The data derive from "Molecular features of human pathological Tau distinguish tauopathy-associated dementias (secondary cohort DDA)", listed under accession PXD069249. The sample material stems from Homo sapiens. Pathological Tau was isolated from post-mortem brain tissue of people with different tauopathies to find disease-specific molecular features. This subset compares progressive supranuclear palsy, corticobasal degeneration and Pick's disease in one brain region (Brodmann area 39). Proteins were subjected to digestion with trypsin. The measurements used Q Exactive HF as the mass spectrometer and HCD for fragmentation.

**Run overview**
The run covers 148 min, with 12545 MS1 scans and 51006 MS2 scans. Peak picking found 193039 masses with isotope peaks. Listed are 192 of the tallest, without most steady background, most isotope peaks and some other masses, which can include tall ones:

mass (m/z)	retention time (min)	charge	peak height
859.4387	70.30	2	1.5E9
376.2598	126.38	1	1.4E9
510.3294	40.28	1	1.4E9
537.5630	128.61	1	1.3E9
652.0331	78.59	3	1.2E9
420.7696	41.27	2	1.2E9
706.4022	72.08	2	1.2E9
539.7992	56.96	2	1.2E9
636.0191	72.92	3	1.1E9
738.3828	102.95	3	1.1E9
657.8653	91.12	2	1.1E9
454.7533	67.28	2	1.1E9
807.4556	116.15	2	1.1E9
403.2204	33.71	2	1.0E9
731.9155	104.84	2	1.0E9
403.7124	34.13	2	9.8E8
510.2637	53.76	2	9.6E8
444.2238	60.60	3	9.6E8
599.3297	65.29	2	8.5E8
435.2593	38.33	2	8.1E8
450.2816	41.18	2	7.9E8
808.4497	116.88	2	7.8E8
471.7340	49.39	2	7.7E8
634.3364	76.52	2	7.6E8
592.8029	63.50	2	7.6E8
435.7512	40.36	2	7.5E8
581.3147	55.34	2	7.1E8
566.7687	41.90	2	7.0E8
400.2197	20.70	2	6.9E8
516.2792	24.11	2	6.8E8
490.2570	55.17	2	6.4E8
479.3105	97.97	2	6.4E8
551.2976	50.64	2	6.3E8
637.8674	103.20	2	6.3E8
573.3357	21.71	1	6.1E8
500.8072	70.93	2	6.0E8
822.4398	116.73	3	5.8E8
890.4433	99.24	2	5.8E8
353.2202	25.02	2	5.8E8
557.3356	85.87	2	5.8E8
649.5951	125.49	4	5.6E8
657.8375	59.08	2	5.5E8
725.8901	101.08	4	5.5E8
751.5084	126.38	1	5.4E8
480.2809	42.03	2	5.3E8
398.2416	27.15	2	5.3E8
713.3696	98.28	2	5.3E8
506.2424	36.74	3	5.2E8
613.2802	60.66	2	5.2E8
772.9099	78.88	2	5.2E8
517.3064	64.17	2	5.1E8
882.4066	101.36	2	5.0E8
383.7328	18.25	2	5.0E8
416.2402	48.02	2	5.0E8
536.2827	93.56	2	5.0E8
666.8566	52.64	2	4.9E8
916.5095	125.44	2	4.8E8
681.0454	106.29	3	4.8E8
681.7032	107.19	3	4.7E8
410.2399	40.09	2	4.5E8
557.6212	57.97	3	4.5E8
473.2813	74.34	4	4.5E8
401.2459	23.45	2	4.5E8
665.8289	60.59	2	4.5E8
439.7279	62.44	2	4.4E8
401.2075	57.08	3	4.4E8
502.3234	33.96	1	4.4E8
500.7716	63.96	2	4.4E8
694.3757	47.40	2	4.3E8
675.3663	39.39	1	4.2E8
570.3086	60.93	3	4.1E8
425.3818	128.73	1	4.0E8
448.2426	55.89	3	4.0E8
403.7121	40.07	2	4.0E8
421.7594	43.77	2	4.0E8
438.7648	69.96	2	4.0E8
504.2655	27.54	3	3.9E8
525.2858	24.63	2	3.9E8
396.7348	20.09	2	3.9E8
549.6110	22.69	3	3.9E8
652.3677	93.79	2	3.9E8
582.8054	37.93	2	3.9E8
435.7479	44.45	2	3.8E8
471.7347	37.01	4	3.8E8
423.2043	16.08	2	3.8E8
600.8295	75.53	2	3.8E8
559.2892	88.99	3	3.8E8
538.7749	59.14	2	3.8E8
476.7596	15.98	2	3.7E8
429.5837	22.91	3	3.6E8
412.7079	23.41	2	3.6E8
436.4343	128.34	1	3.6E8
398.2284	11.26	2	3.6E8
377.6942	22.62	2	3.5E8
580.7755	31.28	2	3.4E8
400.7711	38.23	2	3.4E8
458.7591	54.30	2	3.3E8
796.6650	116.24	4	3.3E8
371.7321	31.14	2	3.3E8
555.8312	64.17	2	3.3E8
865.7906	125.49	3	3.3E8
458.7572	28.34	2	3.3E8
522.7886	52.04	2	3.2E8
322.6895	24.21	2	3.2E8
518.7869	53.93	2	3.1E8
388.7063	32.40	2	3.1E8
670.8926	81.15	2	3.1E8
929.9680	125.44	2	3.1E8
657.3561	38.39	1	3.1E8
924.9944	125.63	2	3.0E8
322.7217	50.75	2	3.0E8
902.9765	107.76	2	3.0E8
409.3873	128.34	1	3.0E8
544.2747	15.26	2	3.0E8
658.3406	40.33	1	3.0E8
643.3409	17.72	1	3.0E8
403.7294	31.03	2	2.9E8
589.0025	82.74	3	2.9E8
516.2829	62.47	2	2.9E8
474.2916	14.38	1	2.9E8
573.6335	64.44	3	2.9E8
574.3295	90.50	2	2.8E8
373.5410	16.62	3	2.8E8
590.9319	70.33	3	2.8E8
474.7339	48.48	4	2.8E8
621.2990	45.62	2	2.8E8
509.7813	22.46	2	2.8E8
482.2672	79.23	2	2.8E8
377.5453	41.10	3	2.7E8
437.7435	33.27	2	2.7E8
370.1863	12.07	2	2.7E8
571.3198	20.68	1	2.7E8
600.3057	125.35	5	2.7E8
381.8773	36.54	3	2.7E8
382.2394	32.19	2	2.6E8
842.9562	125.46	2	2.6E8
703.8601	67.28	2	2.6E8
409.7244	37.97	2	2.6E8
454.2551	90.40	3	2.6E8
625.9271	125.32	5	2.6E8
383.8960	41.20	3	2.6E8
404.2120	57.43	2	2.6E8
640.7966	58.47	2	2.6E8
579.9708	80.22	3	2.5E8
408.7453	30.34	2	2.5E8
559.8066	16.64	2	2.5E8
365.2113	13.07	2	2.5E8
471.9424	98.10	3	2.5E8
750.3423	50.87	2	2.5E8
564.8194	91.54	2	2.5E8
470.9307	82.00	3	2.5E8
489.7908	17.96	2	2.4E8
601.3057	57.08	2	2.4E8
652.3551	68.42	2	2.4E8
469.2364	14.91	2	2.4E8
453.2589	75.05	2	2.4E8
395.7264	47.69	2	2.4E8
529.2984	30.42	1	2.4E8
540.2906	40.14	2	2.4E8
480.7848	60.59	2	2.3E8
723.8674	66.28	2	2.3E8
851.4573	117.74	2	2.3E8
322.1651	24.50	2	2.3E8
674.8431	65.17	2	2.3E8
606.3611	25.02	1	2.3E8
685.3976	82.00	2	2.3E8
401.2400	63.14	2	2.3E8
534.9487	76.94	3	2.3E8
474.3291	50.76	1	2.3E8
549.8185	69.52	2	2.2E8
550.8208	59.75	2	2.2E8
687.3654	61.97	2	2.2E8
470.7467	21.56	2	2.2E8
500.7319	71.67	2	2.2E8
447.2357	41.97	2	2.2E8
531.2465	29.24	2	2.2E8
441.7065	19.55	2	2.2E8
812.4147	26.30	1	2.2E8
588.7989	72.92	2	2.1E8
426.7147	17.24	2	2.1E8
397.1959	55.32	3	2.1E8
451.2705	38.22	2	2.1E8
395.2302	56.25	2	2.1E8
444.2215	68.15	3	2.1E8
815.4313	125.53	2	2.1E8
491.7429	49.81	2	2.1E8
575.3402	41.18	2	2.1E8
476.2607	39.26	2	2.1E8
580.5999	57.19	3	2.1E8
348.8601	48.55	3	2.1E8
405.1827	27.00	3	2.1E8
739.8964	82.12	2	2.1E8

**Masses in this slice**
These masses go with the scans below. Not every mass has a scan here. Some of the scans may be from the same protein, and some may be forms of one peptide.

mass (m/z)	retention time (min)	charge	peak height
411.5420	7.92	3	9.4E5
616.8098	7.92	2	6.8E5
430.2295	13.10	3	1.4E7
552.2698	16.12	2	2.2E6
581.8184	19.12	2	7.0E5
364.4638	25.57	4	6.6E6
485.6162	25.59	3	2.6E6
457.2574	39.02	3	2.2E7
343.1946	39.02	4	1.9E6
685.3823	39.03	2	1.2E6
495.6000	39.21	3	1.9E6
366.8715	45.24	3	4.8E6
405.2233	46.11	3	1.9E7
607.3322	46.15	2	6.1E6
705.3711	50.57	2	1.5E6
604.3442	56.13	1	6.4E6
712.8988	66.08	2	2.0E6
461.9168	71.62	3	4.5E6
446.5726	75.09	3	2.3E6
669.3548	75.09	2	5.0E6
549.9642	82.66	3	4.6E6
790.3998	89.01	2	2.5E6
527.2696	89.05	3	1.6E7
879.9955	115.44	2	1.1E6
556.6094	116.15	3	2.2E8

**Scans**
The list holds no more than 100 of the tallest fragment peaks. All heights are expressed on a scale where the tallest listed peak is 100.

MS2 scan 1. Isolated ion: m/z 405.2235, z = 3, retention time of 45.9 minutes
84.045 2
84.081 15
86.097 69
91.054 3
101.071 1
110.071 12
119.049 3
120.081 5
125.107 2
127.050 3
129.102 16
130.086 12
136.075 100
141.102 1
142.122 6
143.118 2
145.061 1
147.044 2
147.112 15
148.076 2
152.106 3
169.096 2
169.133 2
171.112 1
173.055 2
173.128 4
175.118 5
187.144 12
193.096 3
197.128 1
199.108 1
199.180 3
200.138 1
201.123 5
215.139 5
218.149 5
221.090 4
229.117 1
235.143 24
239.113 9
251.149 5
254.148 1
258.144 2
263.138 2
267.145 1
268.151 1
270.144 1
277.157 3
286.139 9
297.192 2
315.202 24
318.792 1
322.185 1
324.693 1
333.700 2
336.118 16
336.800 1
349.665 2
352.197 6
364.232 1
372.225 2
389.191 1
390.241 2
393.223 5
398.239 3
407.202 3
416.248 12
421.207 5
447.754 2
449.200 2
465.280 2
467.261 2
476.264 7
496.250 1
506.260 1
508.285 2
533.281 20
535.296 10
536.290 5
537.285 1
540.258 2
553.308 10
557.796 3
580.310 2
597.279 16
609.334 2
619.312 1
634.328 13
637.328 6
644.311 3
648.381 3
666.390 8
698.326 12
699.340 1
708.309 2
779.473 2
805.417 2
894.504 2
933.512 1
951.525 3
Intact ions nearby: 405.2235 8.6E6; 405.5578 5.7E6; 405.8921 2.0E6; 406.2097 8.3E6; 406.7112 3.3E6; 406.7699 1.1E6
Proposed peptide: VYGDIIHTPAK
Confidence: 99%
From: Succinate-semialdehyde dehydrogenase, mitochondrial (ALDH5A1, P51649)
Assigned peaks: 84.081 -> immonium K-NH3 | 86.097 -> immonium L/I | 110.071 -> immonium H | 129.102 -> y1-H2O | 130.086 -> y1-NH3 | 136.075 -> immonium Y | 141.102 -> PA-CO internal | 145.061 -> GD-CO internal | 147.112 -> y1 | 169.096 -> PA internal | 171.112 -> TP-CO internal | 173.055 -> GD internal | 193.096 -> YG-CO internal | 199.108 -> TP internal | 200.138 -> y2-H2O | 201.123 -> y2-NH3 | 218.149 -> y2 | 221.090 -> YG internal | 229.117 -> DI internal | 235.143 -> a2 | 239.113 -> HT internal | 251.149 -> IH internal | 263.138 -> b2 | 268.151 -> y5-H2O++ | 270.144 -> TPA internal | 277.157 -> y5++ | 286.139 -> GDI internal | 297.192 -> y3-H2O | 315.202 -> y3 | 324.693 -> y6-H2O++ | 333.700 -> y6++ | 336.118 -> YGD internal | 352.197 -> IHT internal | 364.232 -> IIH internal | 390.241 -> y7++ | 398.239 -> y4-H2O | 407.202 -> HTPA internal | 416.248 -> y4 | 447.754 -> y8++ | 449.200 -> YGDI internal | 465.280 -> IIHT internal | 467.261 -> y9-H2O++ | 476.264 -> y9++ | 535.296 -> y5-H2O | 553.308 -> y5 | 557.796 -> y10++ | 648.381 -> y6-H2O | 666.390 -> y6 | 779.473 -> y7 | 894.504 -> y8 | 933.512 -> y9-H2O | 951.525 -> y9

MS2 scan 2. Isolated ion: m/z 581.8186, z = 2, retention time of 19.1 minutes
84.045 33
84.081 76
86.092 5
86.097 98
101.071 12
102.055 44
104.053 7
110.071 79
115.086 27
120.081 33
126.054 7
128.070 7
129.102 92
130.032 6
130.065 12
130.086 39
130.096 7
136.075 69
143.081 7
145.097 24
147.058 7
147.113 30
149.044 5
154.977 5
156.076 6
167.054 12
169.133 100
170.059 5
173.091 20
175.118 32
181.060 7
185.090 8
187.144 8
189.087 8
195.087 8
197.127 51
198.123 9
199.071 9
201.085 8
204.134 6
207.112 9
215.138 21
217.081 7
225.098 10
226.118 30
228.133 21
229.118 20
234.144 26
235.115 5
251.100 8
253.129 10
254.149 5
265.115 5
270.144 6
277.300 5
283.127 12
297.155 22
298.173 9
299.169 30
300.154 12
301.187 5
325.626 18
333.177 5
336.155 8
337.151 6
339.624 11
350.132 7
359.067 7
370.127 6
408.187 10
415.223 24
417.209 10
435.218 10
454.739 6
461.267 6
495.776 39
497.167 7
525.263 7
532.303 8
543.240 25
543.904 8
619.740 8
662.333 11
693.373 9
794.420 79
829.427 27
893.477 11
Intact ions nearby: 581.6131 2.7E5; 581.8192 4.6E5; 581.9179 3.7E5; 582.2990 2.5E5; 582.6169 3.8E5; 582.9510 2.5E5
Proposed peptide: TAPVTTTSAVSK
Confidence: 99%
From: Protein piccolo (PCLO, Q9Y6V0)
Assigned peaks: 84.081 -> immonium K-NH3 | 129.102 -> y1-H2O | 130.086 -> y1-NH3 | 145.097 -> a2 | 147.113 -> y1 | 173.091 -> b2 | 234.144 -> y2 | 270.144 -> b3 | 495.776 -> y10++ | 693.373 -> y7 | 794.420 -> y8 | 893.477 -> y9

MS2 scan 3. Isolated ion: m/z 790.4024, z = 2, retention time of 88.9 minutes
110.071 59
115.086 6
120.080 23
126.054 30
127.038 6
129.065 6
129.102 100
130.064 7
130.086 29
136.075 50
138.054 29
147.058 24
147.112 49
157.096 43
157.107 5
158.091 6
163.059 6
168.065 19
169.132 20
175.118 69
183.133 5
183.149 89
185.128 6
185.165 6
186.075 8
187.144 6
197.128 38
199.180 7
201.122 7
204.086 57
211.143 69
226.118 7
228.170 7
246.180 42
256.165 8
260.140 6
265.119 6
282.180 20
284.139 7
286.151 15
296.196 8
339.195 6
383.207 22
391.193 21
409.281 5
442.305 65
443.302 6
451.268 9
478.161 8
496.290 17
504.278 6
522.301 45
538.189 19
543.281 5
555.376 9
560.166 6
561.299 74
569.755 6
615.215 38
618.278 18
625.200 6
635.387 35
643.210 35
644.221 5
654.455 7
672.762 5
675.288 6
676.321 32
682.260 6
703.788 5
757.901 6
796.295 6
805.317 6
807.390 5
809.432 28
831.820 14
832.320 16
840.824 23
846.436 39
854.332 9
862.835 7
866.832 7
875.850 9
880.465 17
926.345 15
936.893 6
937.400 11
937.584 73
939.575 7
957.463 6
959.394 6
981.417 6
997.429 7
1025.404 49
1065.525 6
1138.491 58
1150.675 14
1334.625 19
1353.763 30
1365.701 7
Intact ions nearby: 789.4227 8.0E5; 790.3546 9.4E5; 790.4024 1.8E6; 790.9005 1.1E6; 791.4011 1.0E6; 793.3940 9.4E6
Proposed peptide: TDDC[Propionamide]HPWVLPVVK
Confidence: 99%
From: Aspartate aminotransferase, cytoplasmic (GOT1, P17174)
Assigned peaks: 110.071 -> immonium H | 129.102 -> y1-H2O | 130.086 -> y1-NH3 | 147.112 -> y1 | 228.170 -> y2-H2O | 246.180 -> y2 | 296.196 -> PVV internal | 383.207 -> PWV internal | 409.281 -> VLPV internal | 442.305 -> y4 | 496.290 -> PWVL internal | 555.376 -> y5 | 569.755 -> b9++ | 615.215 -> a5 | 618.278 -> b10++ | 625.200 -> b5-H2O | 643.210 -> b5 | 654.455 -> y6 | 926.345 -> b7 | 937.584 -> y8 | 1025.404 -> b8 | 1138.491 -> b9 | 1334.625 -> b11

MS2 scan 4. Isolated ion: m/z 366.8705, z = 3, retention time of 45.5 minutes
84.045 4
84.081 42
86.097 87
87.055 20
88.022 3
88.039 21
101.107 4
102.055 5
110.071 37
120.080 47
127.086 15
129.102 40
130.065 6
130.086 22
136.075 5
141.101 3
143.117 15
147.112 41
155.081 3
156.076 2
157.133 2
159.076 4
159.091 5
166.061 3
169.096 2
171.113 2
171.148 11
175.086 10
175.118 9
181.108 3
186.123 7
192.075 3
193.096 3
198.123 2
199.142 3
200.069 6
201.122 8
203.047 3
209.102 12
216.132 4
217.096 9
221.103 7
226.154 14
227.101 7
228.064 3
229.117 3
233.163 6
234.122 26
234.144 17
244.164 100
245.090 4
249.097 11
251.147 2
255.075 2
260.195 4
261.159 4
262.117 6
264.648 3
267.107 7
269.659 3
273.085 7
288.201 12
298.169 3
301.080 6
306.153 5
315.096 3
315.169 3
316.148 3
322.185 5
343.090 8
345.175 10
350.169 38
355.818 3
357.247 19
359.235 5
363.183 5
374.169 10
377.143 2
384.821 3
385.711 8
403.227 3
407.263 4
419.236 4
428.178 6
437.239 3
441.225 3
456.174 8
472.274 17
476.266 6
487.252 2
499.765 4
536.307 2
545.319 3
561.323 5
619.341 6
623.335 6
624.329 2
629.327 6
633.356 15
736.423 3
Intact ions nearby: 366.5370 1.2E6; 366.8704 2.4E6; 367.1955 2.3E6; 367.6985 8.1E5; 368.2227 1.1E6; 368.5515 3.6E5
Proposed peptide: GPAHLFIESK
Confidence: 99%
From: ADAMTS-like protein 3 (ADAMTSL3, P82987)
Assigned peaks: 84.045 -> immonium E-H2O | 84.081 -> immonium K-NH3 | 86.097 -> immonium L/I | 101.107 -> immonium K | 102.055 -> immonium E | 110.071 -> immonium H | 120.080 -> immonium F | 127.086 -> a2 | 129.102 -> y1-H2O | 130.086 -> y1-NH3 | 147.112 -> y1 | 155.081 -> b2 | 198.123 -> a3 | 216.132 -> y2-H2O | 234.144 -> y2 | 322.185 -> AHL internal | 345.175 -> y3-H2O | 363.183 -> b4 | 437.239 -> y7++ | 476.266 -> b5 | 623.335 -> b6 | 736.423 -> b7

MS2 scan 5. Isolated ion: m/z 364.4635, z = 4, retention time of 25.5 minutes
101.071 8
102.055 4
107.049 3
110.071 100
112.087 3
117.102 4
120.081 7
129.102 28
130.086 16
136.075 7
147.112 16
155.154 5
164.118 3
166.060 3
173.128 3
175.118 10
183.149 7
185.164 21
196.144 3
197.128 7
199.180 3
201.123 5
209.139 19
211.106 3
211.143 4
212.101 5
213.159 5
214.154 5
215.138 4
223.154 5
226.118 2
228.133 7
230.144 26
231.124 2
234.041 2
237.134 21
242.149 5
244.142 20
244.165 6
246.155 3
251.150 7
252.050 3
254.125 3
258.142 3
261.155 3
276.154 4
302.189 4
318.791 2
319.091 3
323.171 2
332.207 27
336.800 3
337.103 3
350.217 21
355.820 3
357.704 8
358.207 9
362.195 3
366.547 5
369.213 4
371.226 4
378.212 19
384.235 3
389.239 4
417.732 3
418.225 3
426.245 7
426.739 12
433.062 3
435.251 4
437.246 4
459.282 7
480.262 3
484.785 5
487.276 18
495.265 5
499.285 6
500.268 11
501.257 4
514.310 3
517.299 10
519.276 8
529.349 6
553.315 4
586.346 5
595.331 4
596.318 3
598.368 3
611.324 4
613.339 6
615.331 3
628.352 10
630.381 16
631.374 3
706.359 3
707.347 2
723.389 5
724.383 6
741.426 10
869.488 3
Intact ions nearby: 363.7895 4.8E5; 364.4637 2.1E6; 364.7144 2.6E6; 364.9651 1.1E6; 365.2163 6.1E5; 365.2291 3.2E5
Proposed peptide: HVLHVQLNRPNK
Confidence: 99%
From: Delta(3,5)-Delta(2,4)-dienoyl-CoA isomerase, mitochondrial (ECH1, Q13011)
Assigned peaks: 101.071 -> immonium Q | 110.071 -> immonium H | 112.087 -> immonium R-NH3 | 129.102 -> y1-H2O | 130.086 -> y1-NH3 | 147.112 -> y1 | 185.164 -> VL-CO internal | 209.139 -> a2 | 212.101 -> PN internal | 213.159 -> VL internal | 214.154 -> QL-CO internal | 223.154 -> LH-CO internal | 228.133 -> VQ internal | 237.134 -> b2 | 242.149 -> QL internal | 244.142 -> b4++ | 251.150 -> LH internal | 261.155 -> y2 | 332.207 -> b3-H2O | 350.217 -> b3 | 357.704 -> b6++ | 358.207 -> y3 | 366.547 -> b9+++ | 369.213 -> y9+++ | 371.226 -> y6++ | 384.235 -> LNR internal | 426.739 -> y7-NH3++ | 435.251 -> y7++ | 459.282 -> a4 | 484.785 -> y8++ | 487.276 -> b4 | 514.310 -> y4 | 553.315 -> y9++ | 586.346 -> b5 | 611.324 -> y5-NH3 | 628.352 -> y5 | 741.426 -> y6 | 869.488 -> y7

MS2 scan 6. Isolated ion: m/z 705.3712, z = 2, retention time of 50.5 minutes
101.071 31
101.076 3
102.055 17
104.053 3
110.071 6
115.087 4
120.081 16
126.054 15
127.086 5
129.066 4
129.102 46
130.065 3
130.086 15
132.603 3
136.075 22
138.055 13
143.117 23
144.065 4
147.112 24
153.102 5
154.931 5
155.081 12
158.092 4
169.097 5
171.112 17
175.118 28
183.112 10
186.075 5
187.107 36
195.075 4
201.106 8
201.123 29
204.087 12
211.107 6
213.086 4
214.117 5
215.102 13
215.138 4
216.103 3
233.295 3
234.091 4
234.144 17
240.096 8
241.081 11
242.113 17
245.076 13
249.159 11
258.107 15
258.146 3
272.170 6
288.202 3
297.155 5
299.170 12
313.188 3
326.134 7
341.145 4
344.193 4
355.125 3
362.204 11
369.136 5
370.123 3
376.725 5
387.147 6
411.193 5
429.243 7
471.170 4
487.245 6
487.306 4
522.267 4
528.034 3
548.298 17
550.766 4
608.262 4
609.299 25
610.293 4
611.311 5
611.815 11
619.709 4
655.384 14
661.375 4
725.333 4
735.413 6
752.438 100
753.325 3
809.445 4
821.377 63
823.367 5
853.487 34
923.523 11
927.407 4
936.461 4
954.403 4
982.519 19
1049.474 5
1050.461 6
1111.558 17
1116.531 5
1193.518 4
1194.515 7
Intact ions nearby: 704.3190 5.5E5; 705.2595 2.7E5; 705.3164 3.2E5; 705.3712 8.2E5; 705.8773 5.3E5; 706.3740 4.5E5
Proposed peptide: GIQEETPPAAQLR
Confidence: 99%
From: ADAMTS-like protein 3 (ADAMTSL3, P82987)
Assigned peaks: 101.071 -> immonium Q | 102.055 -> immonium E | 143.117 -> a2 | 153.102 -> b2-H2O | 158.092 -> y1-NH3 | 171.112 -> b2 | 175.118 -> y1 | 288.202 -> y2 | 299.170 -> b3 | 313.188 -> AQL internal | 369.136 -> QEE-H2O internal | 376.725 -> y7++ | 387.147 -> QEE internal | 611.311 -> y11-H2O++ | 655.384 -> y6 | 735.413 -> y7-NH3 | 752.438 -> y7 | 853.487 -> y8 | 982.519 -> y9 | 1111.558 -> y10

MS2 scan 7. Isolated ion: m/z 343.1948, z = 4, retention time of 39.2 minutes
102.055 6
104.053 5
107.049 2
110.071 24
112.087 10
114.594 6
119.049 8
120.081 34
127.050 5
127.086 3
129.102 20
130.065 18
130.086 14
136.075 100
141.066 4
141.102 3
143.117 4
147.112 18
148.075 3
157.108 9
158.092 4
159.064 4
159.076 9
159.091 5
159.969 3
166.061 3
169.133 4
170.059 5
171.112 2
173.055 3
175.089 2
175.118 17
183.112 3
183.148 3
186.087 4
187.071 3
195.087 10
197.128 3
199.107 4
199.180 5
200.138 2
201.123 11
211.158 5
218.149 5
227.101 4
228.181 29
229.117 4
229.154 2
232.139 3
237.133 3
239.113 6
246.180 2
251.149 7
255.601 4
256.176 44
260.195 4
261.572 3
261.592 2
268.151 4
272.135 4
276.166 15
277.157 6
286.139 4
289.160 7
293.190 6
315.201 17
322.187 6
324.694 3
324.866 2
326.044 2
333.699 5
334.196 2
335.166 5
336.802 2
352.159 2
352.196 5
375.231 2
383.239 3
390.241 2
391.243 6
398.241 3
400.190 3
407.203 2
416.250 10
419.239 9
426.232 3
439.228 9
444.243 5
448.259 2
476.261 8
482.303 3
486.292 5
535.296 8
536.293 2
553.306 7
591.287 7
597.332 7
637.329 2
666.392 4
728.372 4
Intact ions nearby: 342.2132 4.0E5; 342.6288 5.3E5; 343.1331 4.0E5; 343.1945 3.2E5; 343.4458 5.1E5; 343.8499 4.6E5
Against scan 1, this peptide measures about 156.10 Da heavier. Shared peaks include that scan's y2, y3, y4, y5, y5++, y6, y6++ and y7++. Moved by the same mass: that scan's b2 to 419.239 (b3 here).
Proposed peptide: RVYGDIIHTPAK
Confidence: 99%
From: Succinate-semialdehyde dehydrogenase, mitochondrial (ALDH5A1, P51649)
Assigned peaks: 110.071 -> immonium H | 112.087 -> immonium R-NH3 | 120.081 -> b2-NH3++ | 129.102 -> y1-H2O | 130.086 -> y1-NH3 | 136.075 -> immonium Y | 147.112 -> y1 | 171.112 -> TP-CO internal | 173.055 -> GD internal | 199.107 -> TP internal | 200.138 -> y2-H2O | 201.123 -> y2-NH3 | 218.149 -> y2 | 228.181 -> a2 | 229.117 -> DI internal | 239.113 -> HT internal | 251.149 -> IH internal | 256.176 -> b2 | 268.151 -> y5-H2O++ | 277.157 -> y5++ | 286.139 -> GDI internal | 315.201 -> y3 | 324.694 -> y6-H2O++ | 333.699 -> y6++ | 352.196 -> IHT internal | 390.241 -> y7++ | 391.243 -> a3 | 398.241 -> y4-H2O | 407.203 -> HTPA internal | 416.250 -> y4 | 419.239 -> b3 | 476.261 -> b4 | 535.296 -> y5-H2O | 553.306 -> y5 | 591.287 -> b5 | 666.392 -> y6

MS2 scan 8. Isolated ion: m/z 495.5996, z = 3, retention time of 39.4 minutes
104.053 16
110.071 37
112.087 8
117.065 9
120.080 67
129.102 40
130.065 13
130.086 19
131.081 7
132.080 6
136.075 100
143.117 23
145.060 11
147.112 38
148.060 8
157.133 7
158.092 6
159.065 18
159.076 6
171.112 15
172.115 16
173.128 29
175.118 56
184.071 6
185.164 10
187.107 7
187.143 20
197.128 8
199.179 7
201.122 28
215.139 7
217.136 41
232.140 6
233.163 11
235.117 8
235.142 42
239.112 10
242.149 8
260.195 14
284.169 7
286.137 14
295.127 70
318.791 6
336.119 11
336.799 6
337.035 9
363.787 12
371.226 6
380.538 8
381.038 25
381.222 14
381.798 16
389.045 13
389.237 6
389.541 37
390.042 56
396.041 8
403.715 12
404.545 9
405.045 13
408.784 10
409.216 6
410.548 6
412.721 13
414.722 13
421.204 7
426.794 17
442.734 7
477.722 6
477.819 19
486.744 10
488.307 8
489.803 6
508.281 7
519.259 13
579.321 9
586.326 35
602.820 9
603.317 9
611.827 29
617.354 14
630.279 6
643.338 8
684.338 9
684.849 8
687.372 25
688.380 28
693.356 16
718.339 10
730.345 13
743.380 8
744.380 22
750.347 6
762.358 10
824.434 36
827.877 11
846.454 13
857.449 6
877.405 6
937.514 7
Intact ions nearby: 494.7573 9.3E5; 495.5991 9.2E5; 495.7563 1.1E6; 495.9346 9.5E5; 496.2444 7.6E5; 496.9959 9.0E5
Relative to scan 1, the neutral mass is about 271.13 Da heavier. Moved by the same mass, divided by the ion's charge: that scan's y3 to 586.326 (y5 here), y4 to 687.372 (y6 here), y5 to 824.434 (y7 here), y5++ to 412.721 (y7++ here), y6 to 937.514 (y8 here).
Proposed peptide: VYGDIIHTPAKDR
Confidence: 99%
From: Succinate-semialdehyde dehydrogenase, mitochondrial (ALDH5A1, P51649)
Assigned peaks: 110.071 -> immonium H | 112.087 -> immonium R-NH3 | 136.075 -> immonium Y | 158.092 -> y1-NH3 | 175.118 -> y1 | 235.142 -> a2 | 286.137 -> GDI internal | 336.119 -> YGD internal | 403.715 -> y7-H2O++ | 412.721 -> y7++ | 586.326 -> y5 | 602.820 -> y11-H2O++ | 603.317 -> y11-NH3++ | 611.827 -> y11++ | 643.338 -> b6-H2O | 684.849 -> y12-NH3++ | 687.372 -> y6 | 693.356 -> y12++ | 824.434 -> y7 | 937.514 -> y8

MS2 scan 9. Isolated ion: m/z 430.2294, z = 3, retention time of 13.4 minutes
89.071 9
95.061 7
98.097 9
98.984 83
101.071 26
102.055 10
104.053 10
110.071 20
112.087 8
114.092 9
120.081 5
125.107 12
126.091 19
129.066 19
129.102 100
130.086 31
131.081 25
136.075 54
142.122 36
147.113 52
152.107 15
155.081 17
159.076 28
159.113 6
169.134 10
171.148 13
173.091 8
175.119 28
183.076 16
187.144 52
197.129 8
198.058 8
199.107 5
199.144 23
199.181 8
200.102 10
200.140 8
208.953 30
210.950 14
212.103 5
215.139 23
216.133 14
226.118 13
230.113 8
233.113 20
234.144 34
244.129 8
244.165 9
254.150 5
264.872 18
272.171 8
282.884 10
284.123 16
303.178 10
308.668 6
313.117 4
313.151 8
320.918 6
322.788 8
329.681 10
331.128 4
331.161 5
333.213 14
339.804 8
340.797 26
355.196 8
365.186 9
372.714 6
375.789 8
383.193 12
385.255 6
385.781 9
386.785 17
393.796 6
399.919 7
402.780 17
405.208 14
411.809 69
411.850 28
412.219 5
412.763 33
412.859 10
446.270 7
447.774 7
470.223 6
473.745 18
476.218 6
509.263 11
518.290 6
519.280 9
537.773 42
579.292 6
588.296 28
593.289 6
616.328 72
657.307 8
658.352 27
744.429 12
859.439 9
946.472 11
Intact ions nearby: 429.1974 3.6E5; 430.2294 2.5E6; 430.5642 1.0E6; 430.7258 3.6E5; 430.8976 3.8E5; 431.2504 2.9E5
Proposed peptide: LTGASDKPGEVSK
Confidence: 99%
From: Gamma-butyrobetaine dioxygenase (BBOX1, O75936)
Assigned peaks: 102.055 -> immonium E | 129.102 -> y1-H2O | 130.086 -> y1-NH3 | 147.113 -> y1 | 187.144 -> a2 | 197.129 -> b2-H2O | 212.103 -> TGA-H2O internal | 215.139 -> b2 | 216.133 -> y2-H2O | 230.113 -> TGA internal | 234.144 -> y2 | 244.165 -> a3 | 254.150 -> b3-H2O | 284.123 -> PGE internal | 308.668 -> y6++ | 313.151 -> SDK-H2O internal | 331.161 -> SDK internal | 333.213 -> y3 | 372.714 -> y7++ | 383.193 -> PGEV internal | 405.208 -> b9-H2O++ | 412.219 -> b5-H2O | 470.223 -> b10-NH3++ | 473.745 -> y9++ | 509.263 -> y10++ | 519.280 -> y5 | 537.773 -> y11++ | 579.292 -> y12-H2O++ | 588.296 -> y12++ | 616.328 -> y6 | 744.429 -> y7 | 946.472 -> y9

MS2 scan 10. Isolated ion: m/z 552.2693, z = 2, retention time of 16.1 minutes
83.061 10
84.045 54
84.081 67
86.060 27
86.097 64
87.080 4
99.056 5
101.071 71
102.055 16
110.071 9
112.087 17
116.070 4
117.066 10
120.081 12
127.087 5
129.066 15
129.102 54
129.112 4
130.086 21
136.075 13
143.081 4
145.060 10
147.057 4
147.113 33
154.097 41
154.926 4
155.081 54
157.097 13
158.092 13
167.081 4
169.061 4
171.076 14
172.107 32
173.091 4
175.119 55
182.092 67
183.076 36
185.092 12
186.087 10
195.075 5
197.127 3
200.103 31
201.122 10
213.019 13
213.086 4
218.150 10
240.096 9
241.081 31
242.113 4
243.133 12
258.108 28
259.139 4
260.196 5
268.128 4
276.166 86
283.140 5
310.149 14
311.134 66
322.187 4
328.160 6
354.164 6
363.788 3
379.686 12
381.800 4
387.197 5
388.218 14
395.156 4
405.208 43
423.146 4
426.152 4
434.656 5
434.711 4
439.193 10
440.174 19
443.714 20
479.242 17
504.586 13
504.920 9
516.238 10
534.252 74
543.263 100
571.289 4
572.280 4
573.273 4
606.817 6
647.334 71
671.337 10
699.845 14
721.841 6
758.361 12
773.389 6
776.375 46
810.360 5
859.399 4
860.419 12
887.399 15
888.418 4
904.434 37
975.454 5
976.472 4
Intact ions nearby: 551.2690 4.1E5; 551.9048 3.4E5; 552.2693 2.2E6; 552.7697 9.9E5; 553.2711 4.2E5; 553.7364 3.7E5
Proposed peptide: QAQELEETR
Confidence: 99%
From: ADAMTS-like protein 3 (ADAMTSL3, P82987)
Assigned peaks: 84.045 -> immonium E-H2O | 86.097 -> immonium L/I | 101.071 -> a1 | 102.055 -> immonium E | 112.087 -> immonium R-NH3 | 129.112 -> immonium R | 158.092 -> y1-NH3 | 172.107 -> a2 | 175.119 -> y1 | 182.092 -> b2-H2O | 183.076 -> b2-NH3 | 200.103 -> b2 | 240.096 -> QE-H2O internal | 243.133 -> EL internal | 258.108 -> QE internal | 259.139 -> y2-NH3 | 276.166 -> y2 | 310.149 -> b3-H2O | 311.134 -> b3-NH3 | 328.160 -> b3 | 379.686 -> y6-H2O++ | 387.197 -> y3-H2O | 405.208 -> y3 | 439.193 -> b4-H2O | 440.174 -> b4-NH3 | 443.714 -> y7-H2O++ | 516.238 -> y4-H2O | 534.252 -> y4 | 543.263 -> parent-H2O++ | 647.334 -> y5 | 758.361 -> y6-H2O | 776.375 -> y6 | 810.360 -> b7-H2O | 904.434 -> y7

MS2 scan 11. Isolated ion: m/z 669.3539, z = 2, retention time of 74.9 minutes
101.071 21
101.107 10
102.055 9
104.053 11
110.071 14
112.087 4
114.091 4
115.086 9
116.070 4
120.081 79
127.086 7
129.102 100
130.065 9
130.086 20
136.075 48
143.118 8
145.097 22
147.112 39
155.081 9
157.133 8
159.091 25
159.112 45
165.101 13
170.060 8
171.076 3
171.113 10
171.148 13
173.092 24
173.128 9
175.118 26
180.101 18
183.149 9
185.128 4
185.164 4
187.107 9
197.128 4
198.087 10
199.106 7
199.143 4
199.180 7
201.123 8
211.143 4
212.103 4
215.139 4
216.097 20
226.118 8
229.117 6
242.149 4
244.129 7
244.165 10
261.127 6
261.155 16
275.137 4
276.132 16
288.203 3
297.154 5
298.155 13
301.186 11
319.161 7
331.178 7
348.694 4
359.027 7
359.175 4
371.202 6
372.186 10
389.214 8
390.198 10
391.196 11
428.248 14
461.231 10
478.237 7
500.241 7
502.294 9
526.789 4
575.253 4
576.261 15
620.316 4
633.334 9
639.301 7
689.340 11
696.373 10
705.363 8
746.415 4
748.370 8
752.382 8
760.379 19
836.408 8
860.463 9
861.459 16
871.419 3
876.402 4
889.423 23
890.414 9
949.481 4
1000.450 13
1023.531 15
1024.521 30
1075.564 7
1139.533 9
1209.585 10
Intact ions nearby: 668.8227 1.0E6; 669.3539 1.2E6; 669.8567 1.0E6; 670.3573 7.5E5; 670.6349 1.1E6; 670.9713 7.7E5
Proposed peptide: KWYNLMIQNK
Confidence: 99%
From: Succinate-semialdehyde dehydrogenase, mitochondrial (ALDH5A1, P51649)
Assigned peaks: 101.071 -> immonium Q | 101.107 -> a1 | 104.053 -> immonium M | 129.102 -> y1-H2O | 130.086 -> y1-NH3 | 136.075 -> immonium Y | 147.112 -> y1 | 159.091 -> immonium W | 244.129 -> y2-NH3 | 261.155 -> y2 | 298.155 -> b2-NH3 | 359.175 -> NLM internal | 371.202 -> y3-H2O | 372.186 -> y3-NH3 | 389.214 -> y3 | 391.196 -> YNL internal | 478.237 -> b3 | 502.294 -> y4 | 575.253 -> b4-NH3 | 633.334 -> y5 | 705.363 -> b5 | 746.415 -> y6 | 836.408 -> b6 | 860.463 -> y7 | 949.481 -> b7 | 1023.531 -> y8 | 1209.585 -> y9
Likely also present: TAFQEALDAAGDK/2 at m/z 668.82, with 173.092 -> b2 | 319.161 -> y3 | 390.198 -> y4 | 461.231 -> y5 | 576.261 -> y6 | 689.340 -> y7 | 760.379 -> y8 | 876.402 -> b8 | 889.423 -> y9

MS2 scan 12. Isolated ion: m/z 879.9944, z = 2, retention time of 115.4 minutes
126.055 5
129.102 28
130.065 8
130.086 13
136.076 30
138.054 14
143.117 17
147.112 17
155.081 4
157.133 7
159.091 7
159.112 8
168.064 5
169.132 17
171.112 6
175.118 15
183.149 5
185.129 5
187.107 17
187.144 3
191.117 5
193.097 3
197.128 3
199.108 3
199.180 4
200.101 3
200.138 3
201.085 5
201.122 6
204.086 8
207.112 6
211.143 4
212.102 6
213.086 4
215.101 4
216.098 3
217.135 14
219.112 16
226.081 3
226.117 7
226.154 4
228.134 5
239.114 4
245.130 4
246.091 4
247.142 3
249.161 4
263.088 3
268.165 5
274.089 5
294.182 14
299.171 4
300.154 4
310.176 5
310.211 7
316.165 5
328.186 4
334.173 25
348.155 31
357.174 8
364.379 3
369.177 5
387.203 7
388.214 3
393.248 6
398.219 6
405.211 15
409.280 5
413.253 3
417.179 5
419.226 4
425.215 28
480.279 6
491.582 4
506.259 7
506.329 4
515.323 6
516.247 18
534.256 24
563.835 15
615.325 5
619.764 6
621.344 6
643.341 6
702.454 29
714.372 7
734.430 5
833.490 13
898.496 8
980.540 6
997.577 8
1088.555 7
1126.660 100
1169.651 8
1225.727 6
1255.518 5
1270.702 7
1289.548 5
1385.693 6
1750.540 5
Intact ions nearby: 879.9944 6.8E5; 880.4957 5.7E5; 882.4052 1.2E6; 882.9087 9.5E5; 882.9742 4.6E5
Proposed peptide: SVFAEVPQAQPVLVFK
Confidence: 99%
From: Aspartate aminotransferase, cytoplasmic (GOT1, P17174)
Assigned peaks: 129.102 -> y1-H2O | 130.086 -> y1-NH3 | 147.112 -> y1 | 159.112 -> a2 | 187.107 -> b2 | 294.182 -> y2 | 300.154 -> AEV internal | 310.211 -> PVL internal | 316.165 -> b3-H2O | 334.173 -> b3 | 348.155 -> FAE internal | 387.203 -> b4-H2O | 393.248 -> y3 | 405.211 -> b4 | 409.280 -> PVLV internal | 425.215 -> PQAQ internal | 506.259 -> a5 | 506.329 -> y4 | 516.247 -> b5-H2O | 534.256 -> b5 | 563.835 -> y10++ | 702.454 -> y6 | 1126.660 -> y10 | 1225.727 -> y11

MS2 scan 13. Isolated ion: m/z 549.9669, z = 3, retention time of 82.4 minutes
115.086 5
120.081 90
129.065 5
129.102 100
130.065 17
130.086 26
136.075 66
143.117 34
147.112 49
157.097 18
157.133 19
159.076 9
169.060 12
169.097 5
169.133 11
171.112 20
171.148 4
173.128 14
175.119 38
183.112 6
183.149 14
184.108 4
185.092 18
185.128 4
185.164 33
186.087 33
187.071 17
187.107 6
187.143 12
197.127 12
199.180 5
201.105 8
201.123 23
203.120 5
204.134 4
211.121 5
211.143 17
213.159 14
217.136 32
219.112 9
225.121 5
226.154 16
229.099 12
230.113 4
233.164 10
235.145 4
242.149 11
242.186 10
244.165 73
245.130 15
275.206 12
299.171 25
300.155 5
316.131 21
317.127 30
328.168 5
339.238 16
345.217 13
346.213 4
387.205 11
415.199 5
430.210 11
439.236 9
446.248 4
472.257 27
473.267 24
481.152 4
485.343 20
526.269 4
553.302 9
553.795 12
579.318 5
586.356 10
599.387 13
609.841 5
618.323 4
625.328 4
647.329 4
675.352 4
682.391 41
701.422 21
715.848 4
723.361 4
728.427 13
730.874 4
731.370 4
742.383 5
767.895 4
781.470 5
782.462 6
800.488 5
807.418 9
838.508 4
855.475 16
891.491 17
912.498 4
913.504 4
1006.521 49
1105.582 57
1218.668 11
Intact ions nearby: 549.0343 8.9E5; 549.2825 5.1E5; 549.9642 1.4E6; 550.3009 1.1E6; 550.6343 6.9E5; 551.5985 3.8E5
Proposed peptide: LGQMIVDYENPLKK
Confidence: 99%
From: Nck-associated protein 1 (NCKAP1, Q9Y2A7)
Assigned peaks: 129.102 -> y1-H2O | 130.086 -> y1-NH3 | 136.075 -> immonium Y | 143.117 -> a2 | 147.112 -> y1 | 171.112 -> b2 | 275.206 -> y2 | 299.171 -> b3 | 317.127 -> GQM internal | 339.238 -> PLK internal | 430.210 -> b4 | 446.248 -> y7++ | 472.257 -> QMIV internal | 485.343 -> y4 | 526.269 -> b5-NH3 | 553.302 -> y9++ | 599.387 -> y5 | 609.841 -> y10++ | 625.328 -> b6-NH3 | 675.352 -> y11++ | 728.427 -> y6 | 730.874 -> y12-NH3++ | 731.370 -> y12-NH3++ isotope | 742.383 -> b13-H2O++ | 767.895 -> y13++ | 891.491 -> y7 | 1006.521 -> y8 | 1105.582 -> y9 | 1218.668 -> y10

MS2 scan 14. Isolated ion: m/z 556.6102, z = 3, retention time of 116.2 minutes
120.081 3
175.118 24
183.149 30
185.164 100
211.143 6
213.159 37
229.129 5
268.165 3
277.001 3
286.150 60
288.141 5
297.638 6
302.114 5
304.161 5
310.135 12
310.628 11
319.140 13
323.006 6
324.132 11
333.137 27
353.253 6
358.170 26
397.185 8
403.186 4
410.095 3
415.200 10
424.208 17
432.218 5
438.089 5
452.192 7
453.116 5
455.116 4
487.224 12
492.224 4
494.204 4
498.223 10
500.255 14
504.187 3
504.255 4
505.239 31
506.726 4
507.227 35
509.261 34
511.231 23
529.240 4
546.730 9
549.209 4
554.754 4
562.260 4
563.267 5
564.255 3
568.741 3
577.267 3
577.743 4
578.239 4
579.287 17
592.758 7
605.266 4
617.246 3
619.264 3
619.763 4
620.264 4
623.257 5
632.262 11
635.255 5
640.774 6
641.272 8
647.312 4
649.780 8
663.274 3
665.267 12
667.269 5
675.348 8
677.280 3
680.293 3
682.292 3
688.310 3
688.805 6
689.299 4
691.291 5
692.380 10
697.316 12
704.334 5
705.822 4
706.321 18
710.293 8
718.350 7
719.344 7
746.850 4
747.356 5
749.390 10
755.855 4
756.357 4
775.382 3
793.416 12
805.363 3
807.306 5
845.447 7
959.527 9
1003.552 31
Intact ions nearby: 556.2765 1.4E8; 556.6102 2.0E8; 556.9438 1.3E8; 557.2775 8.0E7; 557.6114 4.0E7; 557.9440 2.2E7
Proposed peptide: unassigned

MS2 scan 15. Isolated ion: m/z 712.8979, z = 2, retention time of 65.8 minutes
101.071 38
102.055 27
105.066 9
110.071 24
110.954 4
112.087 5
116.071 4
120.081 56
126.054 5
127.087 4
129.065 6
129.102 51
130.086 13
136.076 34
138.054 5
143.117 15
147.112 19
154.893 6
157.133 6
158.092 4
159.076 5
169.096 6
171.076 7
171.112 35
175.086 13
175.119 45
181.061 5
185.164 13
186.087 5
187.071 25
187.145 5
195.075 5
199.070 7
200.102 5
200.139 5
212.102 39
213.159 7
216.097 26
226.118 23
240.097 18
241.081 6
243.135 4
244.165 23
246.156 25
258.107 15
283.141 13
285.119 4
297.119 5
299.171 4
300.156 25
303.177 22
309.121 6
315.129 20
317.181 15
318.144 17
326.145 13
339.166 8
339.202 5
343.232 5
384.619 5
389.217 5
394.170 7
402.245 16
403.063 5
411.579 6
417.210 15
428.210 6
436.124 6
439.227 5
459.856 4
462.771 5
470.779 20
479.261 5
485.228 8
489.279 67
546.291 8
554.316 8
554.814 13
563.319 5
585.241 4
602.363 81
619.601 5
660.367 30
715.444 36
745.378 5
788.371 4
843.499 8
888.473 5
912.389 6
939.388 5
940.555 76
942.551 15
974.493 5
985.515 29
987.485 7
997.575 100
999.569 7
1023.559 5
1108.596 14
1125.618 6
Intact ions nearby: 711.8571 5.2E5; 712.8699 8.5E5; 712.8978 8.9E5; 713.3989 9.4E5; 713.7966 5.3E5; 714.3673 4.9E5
Proposed peptide: LGEQGPQILSVQR
Confidence: 99%
From: ADAMTS-like protein 3 (ADAMTSL3, P82987)
Assigned peaks: 101.071 -> immonium Q | 102.055 -> immonium E | 112.087 -> immonium R-NH3 | 143.117 -> a2 | 158.092 -> y1-NH3 | 171.112 -> b2 | 175.119 -> y1 | 283.141 -> QGP internal | 297.119 -> GEQ-H2O internal | 300.156 -> b3 | 303.177 -> y2 | 315.129 -> GEQ internal | 339.202 -> PQI internal | 402.245 -> y3 | 428.210 -> b4 | 470.779 -> y8++ | 485.228 -> b5 | 489.279 -> y4 | 554.316 -> y10-H2O++ | 554.814 -> y10-NH3++ | 563.319 -> y10++ | 602.363 -> y5 | 715.444 -> y6 | 843.499 -> y7 | 940.555 -> y8 | 997.575 -> y9 | 1023.559 -> b10 | 1108.596 -> y10-NH3 | 1125.618 -> y10

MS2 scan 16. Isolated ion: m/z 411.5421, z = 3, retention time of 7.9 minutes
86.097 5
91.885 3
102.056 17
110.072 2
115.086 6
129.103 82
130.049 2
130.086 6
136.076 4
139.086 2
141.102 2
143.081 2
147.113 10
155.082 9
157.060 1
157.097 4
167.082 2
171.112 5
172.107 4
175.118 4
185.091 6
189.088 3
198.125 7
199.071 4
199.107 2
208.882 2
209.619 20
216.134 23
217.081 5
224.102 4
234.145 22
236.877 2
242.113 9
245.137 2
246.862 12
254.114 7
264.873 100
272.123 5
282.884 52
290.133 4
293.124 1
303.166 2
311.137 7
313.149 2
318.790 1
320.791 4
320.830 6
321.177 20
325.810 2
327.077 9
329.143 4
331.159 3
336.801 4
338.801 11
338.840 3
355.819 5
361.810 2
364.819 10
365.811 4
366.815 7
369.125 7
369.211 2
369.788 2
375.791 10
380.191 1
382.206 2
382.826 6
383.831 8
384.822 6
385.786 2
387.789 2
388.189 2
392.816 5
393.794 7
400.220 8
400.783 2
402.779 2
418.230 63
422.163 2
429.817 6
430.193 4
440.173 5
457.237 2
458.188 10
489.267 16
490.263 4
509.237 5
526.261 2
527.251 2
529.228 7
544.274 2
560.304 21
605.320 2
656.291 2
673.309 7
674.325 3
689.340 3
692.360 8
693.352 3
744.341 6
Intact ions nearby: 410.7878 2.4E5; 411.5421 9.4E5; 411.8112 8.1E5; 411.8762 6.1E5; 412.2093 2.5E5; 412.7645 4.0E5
Proposed peptide: KDSQQDIPSSK
Confidence: 98%
From: Protein piccolo (PCLO, Q9Y6V0)
Assigned peaks: 86.097 -> immonium L/I | 129.103 -> y1-H2O | 130.086 -> y1-NH3 | 147.113 -> y1 | 209.619 -> y4++ | 216.134 -> a2 | 234.145 -> y2 | 254.114 -> PSS-H2O internal | 272.123 -> PSS internal | 303.166 -> a3 | 313.149 -> b3-H2O | 321.177 -> y3 | 331.159 -> b3 | 400.220 -> y4-H2O | 418.230 -> y4

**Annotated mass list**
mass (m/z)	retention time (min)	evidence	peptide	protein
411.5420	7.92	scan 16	KDSQQDIPSSK	PCLO
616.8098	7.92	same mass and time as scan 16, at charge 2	KDSQQDIPSSK	PCLO
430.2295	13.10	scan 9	LTGASDKPGEVSK	BBOX1
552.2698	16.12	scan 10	QAQELEETR	ADAMTSL3
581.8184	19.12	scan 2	TAPVTTTSAVSK	PCLO
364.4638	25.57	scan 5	HVLHVQLNRPNK	ECH1
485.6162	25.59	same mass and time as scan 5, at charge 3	HVLHVQLNRPNK	ECH1
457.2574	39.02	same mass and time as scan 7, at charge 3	RVYGDIIHTPAK	ALDH5A1
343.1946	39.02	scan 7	RVYGDIIHTPAK	ALDH5A1
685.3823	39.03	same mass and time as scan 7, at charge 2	RVYGDIIHTPAK	ALDH5A1
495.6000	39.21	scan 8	VYGDIIHTPAKDR	ALDH5A1
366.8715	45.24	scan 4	GPAHLFIESK	ADAMTSL3
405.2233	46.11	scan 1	VYGDIIHTPAK	ALDH5A1
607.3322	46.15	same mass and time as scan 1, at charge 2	VYGDIIHTPAK	ALDH5A1
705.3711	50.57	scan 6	GIQEETPPAAQLR	ADAMTSL3
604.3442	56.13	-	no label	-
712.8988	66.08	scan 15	LGEQGPQILSVQR	ADAMTSL3
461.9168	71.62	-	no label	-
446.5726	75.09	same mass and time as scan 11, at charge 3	KWYNLMIQNK	ALDH5A1
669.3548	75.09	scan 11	KWYNLMIQNK	ALDH5A1
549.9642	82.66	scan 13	LGQMIVDYENPLKK	NCKAP1
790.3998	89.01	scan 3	TDDC[Propionamide]HPWVLPVVK	GOT1
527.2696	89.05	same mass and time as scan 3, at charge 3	TDDC[Propionamide]HPWVLPVVK	GOT1
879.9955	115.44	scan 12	SVFAEVPQAQPVLVFK	GOT1
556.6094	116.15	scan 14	no label	-

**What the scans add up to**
- Scans 1, 7, 8 and 11: 4 peptides of Succinate-semialdehyde dehydrogenase, mitochondrial (ALDH5A1, P51649). These scans cover residues 126-135 and 173-186 of its 535 residues.
- Scans 2 and 16: 2 peptides of Protein piccolo (PCLO, Q9Y6V0). These scans cover residues 663-674 and 1481-1491 of its 5142 residues.
- Scans 3 and 12: 2 peptides of Aspartate aminotransferase, cytoplasmic (GOT1, P17174). These scans cover residues 5-20 and 43-55 of its 413 residues.
- Scans 4, 6, 10 and 15: 4 peptides of ADAMTS-like protein 3 (ADAMTSL3, P82987). These scans cover residues 263-272, 552-560, 891-903 and 1140-1152 of its 1691 residues.